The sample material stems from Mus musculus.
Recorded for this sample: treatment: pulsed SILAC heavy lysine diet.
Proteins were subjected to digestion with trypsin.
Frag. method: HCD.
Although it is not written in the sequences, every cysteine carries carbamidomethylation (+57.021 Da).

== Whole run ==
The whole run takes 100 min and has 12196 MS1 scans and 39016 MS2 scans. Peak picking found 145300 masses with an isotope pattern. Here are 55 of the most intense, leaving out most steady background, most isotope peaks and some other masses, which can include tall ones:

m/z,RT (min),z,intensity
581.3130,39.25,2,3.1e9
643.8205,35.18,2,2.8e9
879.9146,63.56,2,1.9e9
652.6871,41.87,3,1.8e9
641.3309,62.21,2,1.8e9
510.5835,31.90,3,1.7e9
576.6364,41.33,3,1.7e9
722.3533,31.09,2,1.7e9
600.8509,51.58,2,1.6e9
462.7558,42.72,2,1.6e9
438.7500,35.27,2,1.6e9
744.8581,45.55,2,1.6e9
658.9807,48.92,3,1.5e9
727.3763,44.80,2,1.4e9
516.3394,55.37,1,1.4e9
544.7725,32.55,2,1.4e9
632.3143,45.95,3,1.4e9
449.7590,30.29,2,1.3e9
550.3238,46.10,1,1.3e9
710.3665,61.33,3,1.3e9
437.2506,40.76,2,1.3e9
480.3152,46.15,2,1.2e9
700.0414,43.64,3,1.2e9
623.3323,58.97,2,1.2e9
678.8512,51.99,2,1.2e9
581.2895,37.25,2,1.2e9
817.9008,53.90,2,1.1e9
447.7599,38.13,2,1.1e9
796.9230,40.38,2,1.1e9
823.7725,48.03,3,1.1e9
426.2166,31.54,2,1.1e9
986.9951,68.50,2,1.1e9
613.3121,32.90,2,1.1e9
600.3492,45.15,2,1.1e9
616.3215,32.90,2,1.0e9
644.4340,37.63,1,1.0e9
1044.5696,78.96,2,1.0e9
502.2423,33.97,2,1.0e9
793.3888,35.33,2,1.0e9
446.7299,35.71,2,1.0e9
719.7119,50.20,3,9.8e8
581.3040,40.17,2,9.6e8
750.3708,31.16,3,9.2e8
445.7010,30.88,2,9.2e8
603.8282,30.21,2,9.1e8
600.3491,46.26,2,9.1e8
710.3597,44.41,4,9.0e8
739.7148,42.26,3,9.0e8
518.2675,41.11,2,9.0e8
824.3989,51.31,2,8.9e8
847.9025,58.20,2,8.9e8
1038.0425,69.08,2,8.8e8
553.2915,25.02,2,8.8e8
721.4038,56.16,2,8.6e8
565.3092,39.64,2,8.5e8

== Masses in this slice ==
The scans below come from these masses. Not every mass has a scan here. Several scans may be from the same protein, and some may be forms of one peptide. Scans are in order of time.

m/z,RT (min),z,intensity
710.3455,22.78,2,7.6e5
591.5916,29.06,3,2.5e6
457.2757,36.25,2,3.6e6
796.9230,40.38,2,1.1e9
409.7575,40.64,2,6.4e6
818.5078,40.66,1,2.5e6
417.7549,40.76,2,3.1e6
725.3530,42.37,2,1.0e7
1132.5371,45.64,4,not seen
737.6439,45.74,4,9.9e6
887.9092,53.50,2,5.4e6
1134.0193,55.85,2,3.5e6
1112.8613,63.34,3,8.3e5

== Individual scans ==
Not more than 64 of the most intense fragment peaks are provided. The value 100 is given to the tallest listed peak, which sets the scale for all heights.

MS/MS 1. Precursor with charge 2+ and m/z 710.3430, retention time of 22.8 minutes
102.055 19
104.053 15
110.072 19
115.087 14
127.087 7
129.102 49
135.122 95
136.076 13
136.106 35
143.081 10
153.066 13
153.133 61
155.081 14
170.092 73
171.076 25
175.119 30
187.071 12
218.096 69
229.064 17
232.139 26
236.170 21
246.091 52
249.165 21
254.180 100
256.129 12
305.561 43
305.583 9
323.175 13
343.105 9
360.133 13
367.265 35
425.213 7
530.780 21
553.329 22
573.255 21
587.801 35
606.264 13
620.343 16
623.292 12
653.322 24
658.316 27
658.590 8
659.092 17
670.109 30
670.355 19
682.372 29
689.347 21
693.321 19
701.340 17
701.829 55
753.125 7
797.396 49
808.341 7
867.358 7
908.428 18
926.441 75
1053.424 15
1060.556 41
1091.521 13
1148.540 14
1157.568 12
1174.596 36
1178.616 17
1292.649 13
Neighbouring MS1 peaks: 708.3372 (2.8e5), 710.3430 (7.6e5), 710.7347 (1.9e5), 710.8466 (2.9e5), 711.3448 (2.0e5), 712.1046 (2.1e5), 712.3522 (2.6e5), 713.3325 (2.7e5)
Top hit: NMNK(+6)EDEGEITK(+6) (99%)
Fragment ions: {"102.055": "E immonium", "104.053": "M immonium", "135.122": "y(1)-H2O", "136.106": "y(1)-NH3", "153.133": "y(1)", "187.071": "EG internal", "218.096": "a(2)", "229.064": "b(2)-NH3", "236.170": "y(2)-H2O", "246.091": "b(2)", "249.165": "NK(+6) internal", "254.180": "y(2)", "343.105": "b(3)-NH3", "360.133": "b(3)", "367.265": "y(3)", "530.780": "y(9)^2", "553.329": "y(5)", "587.801": "y(10)^2", "606.264": "b(5)-NH3", "623.292": "b(5)", "653.322": "y(11)^2", "682.372": "y(6)", "701.340": "prec-H2O^2", "701.829": "prec-NH3^2", "797.396": "y(7)", "867.358": "b(7)", "908.428": "y(8)-H2O", "926.441": "y(8)", "1053.424": "b(9)", "1060.556": "y(9)", "1157.568": "y(10)-NH3", "1174.596": "y(10)"}

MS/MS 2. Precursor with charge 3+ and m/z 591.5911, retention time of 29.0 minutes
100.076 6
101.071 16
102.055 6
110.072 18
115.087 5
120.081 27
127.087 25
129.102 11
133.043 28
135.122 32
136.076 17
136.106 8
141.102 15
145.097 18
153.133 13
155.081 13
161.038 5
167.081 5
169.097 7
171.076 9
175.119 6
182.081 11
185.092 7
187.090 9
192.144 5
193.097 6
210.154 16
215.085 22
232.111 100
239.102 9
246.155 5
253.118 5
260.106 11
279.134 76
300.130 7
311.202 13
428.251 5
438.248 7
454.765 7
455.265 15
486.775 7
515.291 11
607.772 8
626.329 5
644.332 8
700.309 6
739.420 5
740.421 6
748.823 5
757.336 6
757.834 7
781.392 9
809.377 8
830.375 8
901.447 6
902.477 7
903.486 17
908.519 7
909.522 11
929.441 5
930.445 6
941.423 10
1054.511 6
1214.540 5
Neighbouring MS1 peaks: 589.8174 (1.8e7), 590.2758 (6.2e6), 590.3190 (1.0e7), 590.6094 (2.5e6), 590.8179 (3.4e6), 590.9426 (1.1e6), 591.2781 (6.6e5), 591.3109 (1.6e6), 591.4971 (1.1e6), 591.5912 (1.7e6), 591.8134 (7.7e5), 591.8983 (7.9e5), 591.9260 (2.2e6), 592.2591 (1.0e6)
Top hit: CVNGQCICHEGFTGK(+6) (99%)
Fragment ions: {"101.071": "Q immonium", "102.055": "E immonium", "110.072": "H immonium", "120.081": "F immonium", "133.043": "a(1)", "135.122": "y(1)-H2O", "136.106": "y(1)-NH3", "153.133": "y(1)", "192.144": "y(2)-H2O", "210.154": "y(2)", "232.111": "a(2)", "260.106": "b(2)", "300.130": "NGQ internal", "311.202": "y(3)", "515.291": "y(5)", "607.772": "y(10)^2", "626.329": "y(6)-H2O", "644.332": "y(6)", "700.309": "y(12)^2", "748.823": "y(13)-NH3^2", "757.336": "y(13)^2", "757.834": "y(13)^2 M+1", "781.392": "y(7)", "941.423": "y(8)", "1054.511": "y(9)", "1214.540": "y(10)"}

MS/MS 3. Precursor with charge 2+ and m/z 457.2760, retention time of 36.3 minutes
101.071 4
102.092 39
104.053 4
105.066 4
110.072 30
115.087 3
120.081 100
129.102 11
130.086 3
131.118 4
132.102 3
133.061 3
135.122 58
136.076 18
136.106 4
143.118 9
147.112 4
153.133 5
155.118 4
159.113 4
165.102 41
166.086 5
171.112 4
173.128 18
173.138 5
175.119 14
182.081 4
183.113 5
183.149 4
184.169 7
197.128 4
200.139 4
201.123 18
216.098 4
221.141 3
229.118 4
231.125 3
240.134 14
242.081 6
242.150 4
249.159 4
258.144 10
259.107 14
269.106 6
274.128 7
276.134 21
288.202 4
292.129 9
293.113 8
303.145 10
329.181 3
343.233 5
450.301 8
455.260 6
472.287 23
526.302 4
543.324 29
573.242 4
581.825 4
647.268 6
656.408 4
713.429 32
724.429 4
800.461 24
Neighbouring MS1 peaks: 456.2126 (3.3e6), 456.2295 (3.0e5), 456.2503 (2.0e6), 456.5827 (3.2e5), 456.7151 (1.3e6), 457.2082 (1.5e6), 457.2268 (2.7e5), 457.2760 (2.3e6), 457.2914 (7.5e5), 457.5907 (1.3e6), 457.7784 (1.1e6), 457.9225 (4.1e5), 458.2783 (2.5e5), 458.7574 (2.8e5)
Top hit: LSGIAPSIR (99%)
Fragment ions: {"173.128": "a(2)", "175.119": "y(1)", "183.113": "b(2)-H2O", "201.123": "b(2)", "240.134": "b(3)-H2O", "242.150": "GIA internal", "258.144": "b(3)", "288.202": "y(2)", "329.181": "SGIA internal", "455.260": "y(4)-NH3", "472.287": "y(4)", "526.302": "y(5)-NH3", "543.324": "y(5)", "656.408": "y(6)", "713.429": "y(7)", "800.461": "y(8)"}

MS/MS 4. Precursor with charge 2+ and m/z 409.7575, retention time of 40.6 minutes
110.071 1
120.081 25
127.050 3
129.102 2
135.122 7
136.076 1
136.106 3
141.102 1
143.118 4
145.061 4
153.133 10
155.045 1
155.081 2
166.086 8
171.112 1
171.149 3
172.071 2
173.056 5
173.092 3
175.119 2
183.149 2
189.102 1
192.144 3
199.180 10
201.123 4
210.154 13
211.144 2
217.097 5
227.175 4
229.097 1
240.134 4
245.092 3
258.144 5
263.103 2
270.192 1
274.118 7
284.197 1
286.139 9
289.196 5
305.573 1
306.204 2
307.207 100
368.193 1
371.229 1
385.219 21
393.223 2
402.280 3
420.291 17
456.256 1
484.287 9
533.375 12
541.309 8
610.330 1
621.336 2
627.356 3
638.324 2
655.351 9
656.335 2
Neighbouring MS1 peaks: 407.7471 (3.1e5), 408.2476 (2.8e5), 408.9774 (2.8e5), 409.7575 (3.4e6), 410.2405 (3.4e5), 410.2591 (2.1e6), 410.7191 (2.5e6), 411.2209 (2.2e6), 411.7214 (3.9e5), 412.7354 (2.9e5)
Top hit: AVDIPGLK(+6) (95%)
Fragment ions: {"135.122": "y(1)-H2O", "136.106": "y(1)-NH3", "143.118": "a(2)", "153.133": "y(1)", "171.112": "b(2)", "258.144": "a(3)", "286.139": "b(3)", "402.280": "y(4)-H2O", "420.291": "y(4)", "533.375": "y(5)"}

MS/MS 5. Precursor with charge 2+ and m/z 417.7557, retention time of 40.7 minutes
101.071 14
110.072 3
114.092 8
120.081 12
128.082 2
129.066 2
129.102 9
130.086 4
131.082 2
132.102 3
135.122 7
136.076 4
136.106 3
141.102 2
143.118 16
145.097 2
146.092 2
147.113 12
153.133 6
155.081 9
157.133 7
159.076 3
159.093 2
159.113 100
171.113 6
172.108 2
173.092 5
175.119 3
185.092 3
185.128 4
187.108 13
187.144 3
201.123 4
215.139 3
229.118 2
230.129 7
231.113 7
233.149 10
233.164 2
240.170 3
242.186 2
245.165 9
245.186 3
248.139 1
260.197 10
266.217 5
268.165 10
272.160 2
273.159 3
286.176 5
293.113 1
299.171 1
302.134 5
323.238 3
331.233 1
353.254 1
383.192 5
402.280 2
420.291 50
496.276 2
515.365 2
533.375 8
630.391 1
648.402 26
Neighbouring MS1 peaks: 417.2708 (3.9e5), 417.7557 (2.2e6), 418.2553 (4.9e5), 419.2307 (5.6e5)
Top hit: SVDLPGLK(+6) (99%)
Fragment ions: {"135.122": "y(1)-H2O", "136.106": "y(1)-NH3", "143.118": "GL-CO internal", "153.133": "y(1)", "155.081": "PG internal", "159.113": "a(2)", "171.113": "GL internal", "187.108": "b(2)", "201.123": "DL-CO internal", "229.118": "DL internal", "266.217": "y(2)", "268.165": "LPG internal", "302.134": "b(3)", "323.238": "y(3)", "383.192": "DLPG internal", "402.280": "y(4)-H2O", "420.291": "y(4)", "533.375": "y(5)", "630.391": "y(6)-H2O", "648.402": "y(6)"}

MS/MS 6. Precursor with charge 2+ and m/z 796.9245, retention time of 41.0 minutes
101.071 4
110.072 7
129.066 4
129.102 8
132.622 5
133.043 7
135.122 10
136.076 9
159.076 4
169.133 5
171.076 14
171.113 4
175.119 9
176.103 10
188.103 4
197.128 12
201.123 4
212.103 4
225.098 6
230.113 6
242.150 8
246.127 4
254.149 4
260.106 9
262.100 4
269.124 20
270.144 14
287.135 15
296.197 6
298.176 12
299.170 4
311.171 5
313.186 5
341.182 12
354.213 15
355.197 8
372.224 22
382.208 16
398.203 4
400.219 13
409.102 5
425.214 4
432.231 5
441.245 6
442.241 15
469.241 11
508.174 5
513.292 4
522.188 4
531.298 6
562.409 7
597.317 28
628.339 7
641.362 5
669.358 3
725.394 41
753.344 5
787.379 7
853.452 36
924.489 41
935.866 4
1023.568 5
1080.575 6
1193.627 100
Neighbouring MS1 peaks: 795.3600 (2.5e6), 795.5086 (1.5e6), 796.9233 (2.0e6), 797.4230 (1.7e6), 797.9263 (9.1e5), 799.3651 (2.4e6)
Top hit: GATGLP(ox)GVAGAP(ox)GLP(ox)GPR (70%)
Fragment ions: {"101.071": "a(2)", "129.066": "b(2)", "159.076": "TG internal", "171.076": "P(ox)G internal", "171.113": "GL internal", "175.119": "y(1)", "212.103": "b(3)-H2O", "230.113": "b(3)", "269.124": "b(4)-H2O", "270.144": "P(ox)GV internal", "287.135": "b(4)", "299.170": "VAGA internal", "341.182": "GLP(ox)G internal", "355.197": "AP(ox)GL internal", "372.224": "a(5)", "382.208": "b(5)-H2O", "398.203": "P(ox)GVAG internal", "400.219": "b(5)", "425.214": "y(4)-NH3", "442.241": "y(4)", "469.241": "P(ox)GVAGA internal", "597.317": "y(13)^2", "641.362": "a(8)", "669.358": "b(8)", "725.394": "y(7)", "853.452": "y(9)", "924.489": "y(10)", "1080.575": "y(12)", "1193.627": "y(13)"}

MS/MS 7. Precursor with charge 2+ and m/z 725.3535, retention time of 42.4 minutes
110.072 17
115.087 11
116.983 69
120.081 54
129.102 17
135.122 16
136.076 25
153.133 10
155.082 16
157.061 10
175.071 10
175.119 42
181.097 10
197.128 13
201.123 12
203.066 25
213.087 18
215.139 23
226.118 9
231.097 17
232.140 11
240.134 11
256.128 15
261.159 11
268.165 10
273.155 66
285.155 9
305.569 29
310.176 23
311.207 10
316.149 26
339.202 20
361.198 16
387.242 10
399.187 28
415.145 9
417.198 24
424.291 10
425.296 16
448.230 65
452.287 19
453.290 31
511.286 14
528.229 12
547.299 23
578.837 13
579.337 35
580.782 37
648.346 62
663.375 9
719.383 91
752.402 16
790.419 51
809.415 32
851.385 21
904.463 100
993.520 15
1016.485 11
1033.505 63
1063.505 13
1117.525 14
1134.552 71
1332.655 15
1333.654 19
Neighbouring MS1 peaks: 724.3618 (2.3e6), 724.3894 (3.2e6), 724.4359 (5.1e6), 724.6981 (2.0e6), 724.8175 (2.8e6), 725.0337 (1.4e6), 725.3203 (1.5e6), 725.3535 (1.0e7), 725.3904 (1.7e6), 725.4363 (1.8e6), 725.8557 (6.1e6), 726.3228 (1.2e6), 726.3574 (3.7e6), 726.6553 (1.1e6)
Top hit: SDITENAATVSWR (99%)
Fragment ions: {"175.071": "a(2)", "175.119": "y(1)", "197.128": "IT-H2O internal", "201.123": "TV internal", "203.066": "b(2)", "213.087": "TE-H2O internal", "215.139": "IT internal", "231.097": "TE internal", "316.149": "b(3)", "361.198": "y(2)", "399.187": "b(4)-H2O", "417.198": "b(4)", "448.230": "y(3)", "528.229": "b(5)-H2O", "547.299": "y(4)", "648.346": "y(5)", "719.383": "y(6)", "790.419": "y(7)", "904.463": "y(8)", "1016.485": "y(9)-NH3", "1033.505": "y(9)", "1117.525": "y(10)-NH3", "1134.552": "y(10)"}

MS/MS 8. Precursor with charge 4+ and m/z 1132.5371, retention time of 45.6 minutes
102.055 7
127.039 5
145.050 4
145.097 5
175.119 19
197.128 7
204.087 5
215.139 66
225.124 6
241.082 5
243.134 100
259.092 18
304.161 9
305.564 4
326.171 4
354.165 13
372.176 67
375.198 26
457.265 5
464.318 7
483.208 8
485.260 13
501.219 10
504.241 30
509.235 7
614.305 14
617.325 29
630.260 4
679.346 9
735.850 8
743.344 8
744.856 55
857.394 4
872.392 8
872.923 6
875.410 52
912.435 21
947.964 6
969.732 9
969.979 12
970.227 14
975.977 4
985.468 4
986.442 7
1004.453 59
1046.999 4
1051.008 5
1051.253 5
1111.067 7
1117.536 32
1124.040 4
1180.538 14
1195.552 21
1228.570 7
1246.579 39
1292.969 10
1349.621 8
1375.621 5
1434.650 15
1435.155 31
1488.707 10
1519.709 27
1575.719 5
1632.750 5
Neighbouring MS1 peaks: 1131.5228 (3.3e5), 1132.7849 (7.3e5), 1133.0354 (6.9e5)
Top hit: LEELELLVSSLREQCTMGTGCCLQPAEGRLDTRPFCSGR selected as M+1 (45%); LEELELLVSSLREQ(deam)CTMGTGCCLQPAEGRLDTRPFCSGR (5%); LEELELLVSSLREQCTMGTGCCLQ(deam)PAEGRLDTRPFCSGR (5%)
The extra dalton could be deamidation or an isotope peak.
Fragment ions for the first candidate: {"102.055": "E immonium", "175.119": "y(1)", "215.139": "a(2)", "225.124": "b(2)-H2O", "243.134": "b(2)", "354.165": "b(3)-H2O", "372.176": "b(3)", "457.265": "a(4)", "485.260": "b(4)", "501.219": "EELE internal", "614.305": "b(5)", "1195.552": "b(21)-NH3^2", "1488.707": "b(26)^2"}

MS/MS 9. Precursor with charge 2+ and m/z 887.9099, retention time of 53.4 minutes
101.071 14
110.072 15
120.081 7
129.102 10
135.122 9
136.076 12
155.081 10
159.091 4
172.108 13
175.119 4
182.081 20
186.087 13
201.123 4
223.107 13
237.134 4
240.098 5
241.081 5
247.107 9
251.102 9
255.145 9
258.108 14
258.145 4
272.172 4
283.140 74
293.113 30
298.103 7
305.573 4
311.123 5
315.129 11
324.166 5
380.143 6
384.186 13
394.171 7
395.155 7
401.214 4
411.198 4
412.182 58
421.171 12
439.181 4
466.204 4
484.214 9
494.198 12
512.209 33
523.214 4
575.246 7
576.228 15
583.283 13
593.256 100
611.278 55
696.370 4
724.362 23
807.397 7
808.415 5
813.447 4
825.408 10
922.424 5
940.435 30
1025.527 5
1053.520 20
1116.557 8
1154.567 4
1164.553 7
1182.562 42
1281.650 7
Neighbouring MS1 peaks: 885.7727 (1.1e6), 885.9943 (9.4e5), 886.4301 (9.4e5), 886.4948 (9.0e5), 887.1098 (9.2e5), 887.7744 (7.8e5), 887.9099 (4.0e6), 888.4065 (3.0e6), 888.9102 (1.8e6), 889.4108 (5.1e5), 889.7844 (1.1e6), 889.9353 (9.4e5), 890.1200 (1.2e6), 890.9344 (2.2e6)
Top hit: DATSHVLTDLEPGQEY (99%)
Fragment ions: {"101.071": "Q immonium", "110.072": "H immonium", "136.076": "Y immonium", "155.081": "PG internal", "182.081": "y(1)", "186.087": "GQ internal", "237.134": "HV internal", "240.098": "QE-H2O internal", "258.108": "QE internal", "283.140": "PGQ internal", "293.113": "y(2)-H2O", "311.123": "y(2)", "315.129": "GQE internal", "324.166": "SHV internal", "412.182": "EPGQ internal", "421.171": "y(3)-H2O", "439.181": "y(3)", "484.214": "a(5)", "494.198": "b(5)-H2O", "512.209": "b(5)", "575.246": "y(5)-H2O", "576.228": "y(5)-NH3", "583.283": "a(6)", "593.256": "y(5)", "611.278": "b(6)", "696.370": "a(7)", "724.362": "b(7)", "807.397": "b(8)-H2O", "825.408": "b(8)", "922.424": "b(9)-H2O", "940.435": "b(9)", "1025.527": "a(10)", "1053.520": "b(10)", "1154.567": "a(11)", "1182.562": "b(11)"}

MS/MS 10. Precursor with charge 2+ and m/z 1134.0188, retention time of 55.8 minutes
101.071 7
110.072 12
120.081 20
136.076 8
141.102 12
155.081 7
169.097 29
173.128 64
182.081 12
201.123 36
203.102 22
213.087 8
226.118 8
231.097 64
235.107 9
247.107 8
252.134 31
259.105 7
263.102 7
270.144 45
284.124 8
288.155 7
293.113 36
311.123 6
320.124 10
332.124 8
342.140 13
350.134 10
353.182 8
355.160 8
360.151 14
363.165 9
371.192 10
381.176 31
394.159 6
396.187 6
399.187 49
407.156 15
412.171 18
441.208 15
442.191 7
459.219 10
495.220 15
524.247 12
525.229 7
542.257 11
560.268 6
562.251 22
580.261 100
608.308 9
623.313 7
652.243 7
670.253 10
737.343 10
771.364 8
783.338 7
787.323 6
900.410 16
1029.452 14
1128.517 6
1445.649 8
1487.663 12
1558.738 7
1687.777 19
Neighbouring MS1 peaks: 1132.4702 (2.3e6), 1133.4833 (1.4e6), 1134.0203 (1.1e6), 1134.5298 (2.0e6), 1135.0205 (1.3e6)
Top hit: TVSGNTVEYELHDLEPATEY (99%)
Fragment ions: {"110.072": "H immonium", "136.076": "Y immonium", "141.102": "PA-CO internal", "169.097": "PA internal", "173.128": "a(2)", "182.081": "y(1)", "201.123": "b(2)", "203.102": "TE-CO internal", "213.087": "TE-H2O internal", "231.097": "TE internal", "259.105": "SGN internal", "270.144": "b(3)-H2O", "288.155": "b(3)", "293.113": "y(2)-H2O", "311.123": "y(2)", "360.151": "SGNT internal", "394.159": "y(3)-H2O", "399.187": "EPAT internal", "412.171": "y(3)", "441.208": "b(5)-H2O", "442.191": "b(5)-NH3", "459.219": "b(5)", "495.220": "ELHD internal", "542.257": "b(6)-H2O", "560.268": "b(6)", "562.251": "y(5)-H2O", "580.261": "y(5)", "1445.649": "b(13)", "1558.738": "b(14)", "1687.777": "b(15)"}

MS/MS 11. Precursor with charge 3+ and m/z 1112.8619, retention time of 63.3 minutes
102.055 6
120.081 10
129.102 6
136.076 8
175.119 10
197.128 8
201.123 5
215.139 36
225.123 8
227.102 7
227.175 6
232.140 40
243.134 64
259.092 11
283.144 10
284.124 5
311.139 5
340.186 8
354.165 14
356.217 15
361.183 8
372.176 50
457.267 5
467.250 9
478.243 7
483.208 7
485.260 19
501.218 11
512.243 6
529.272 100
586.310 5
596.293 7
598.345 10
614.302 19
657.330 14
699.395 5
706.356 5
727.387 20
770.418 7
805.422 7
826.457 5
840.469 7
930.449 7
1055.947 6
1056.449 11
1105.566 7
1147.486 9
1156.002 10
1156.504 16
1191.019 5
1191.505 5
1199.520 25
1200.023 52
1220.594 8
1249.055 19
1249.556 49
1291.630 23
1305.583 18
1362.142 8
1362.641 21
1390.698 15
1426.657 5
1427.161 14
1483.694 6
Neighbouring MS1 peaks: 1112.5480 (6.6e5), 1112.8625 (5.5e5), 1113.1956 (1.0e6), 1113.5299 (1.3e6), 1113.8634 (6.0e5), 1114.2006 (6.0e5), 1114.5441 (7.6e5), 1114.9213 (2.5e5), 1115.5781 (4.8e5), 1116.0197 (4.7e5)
Top hit: LEELELLVSSLREQCTMGTGCCLQPAEGR (99%)
Fragment ions: {"102.055": "E immonium", "175.119": "y(1)", "201.123": "SL internal", "215.139": "a(2)", "225.123": "b(2)-H2O", "227.175": "LL internal", "232.140": "y(2)", "243.134": "b(2)", "259.092": "EE internal", "354.165": "b(3)-H2O", "356.217": "LEL internal", "361.183": "y(3)", "372.176": "b(3)", "457.267": "a(4)", "467.250": "b(4)-H2O", "485.260": "b(4)", "501.218": "EELE internal", "512.243": "y(5)-NH3", "529.272": "y(5)", "586.310": "a(5)", "596.293": "b(5)-H2O", "614.302": "b(5)", "657.330": "y(6)", "699.395": "a(6)", "727.387": "b(6)", "770.418": "y(7)", "840.469": "b(7)", "930.449": "y(8)", "1055.947": "y(18)^2", "1056.449": "y(18)^2 M+1", "1156.002": "y(20)^2", "1156.504": "y(20)^2 M+1", "1199.520": "y(21)^2", "1200.023": "y(21)^2 M+1", "1249.055": "y(22)^2", "1249.556": "y(22)^2 M+1", "1362.142": "y(24)^2", "1362.641": "y(24)^2 M+1", "1426.657": "y(25)^2", "1427.161": "y(25)^2 M+1"}

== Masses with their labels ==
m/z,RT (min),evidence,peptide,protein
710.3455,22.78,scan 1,NMNK(+6)EDEGEITK(+6),Tnc
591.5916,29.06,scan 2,CVNGQCICHEGFTGK(+6),Tnc
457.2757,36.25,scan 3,LSGIAPSIR,Tnc
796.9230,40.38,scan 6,GATGLP(ox)GVAGAP(ox)GLP(ox)GPR (uncertain),"Col1a2, if the peptide is right"
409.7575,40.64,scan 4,AVDIPGLK(+6),Tnc
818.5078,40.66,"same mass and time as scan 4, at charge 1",AVDIPGLK(+6),Tnc
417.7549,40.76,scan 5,SVDLPGLK(+6),Tnc
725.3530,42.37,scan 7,SDITENAATVSWR,Tnc
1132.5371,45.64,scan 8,LEELELLVSSLREQCTMGTGCCLQPAEGRLDTRPFCSGR selected as M+1 (only a guess),"Tnc, if the peptide is right"
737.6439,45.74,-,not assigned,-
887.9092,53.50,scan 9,DATSHVLTDLEPGQEY,Tnc
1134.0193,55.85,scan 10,TVSGNTVEYELHDLEPATEY,Tnc
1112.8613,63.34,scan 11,LEELELLVSSLREQCTMGTGCCLQPAEGR,Tnc

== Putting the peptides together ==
- Scans 1, 2, 3, 4, 5, 7, 9, 10 and 11: 9 peptides of Tenascin (Tnc, Q80YX1). These scans cover residues 126-154, 542-556, 748-759, 1034-1049, 1219-1226, 1310-1317, 1417-1425, 1628-1640 and 1753-1772 of its 2110 residues. Scan 8 may belong here too.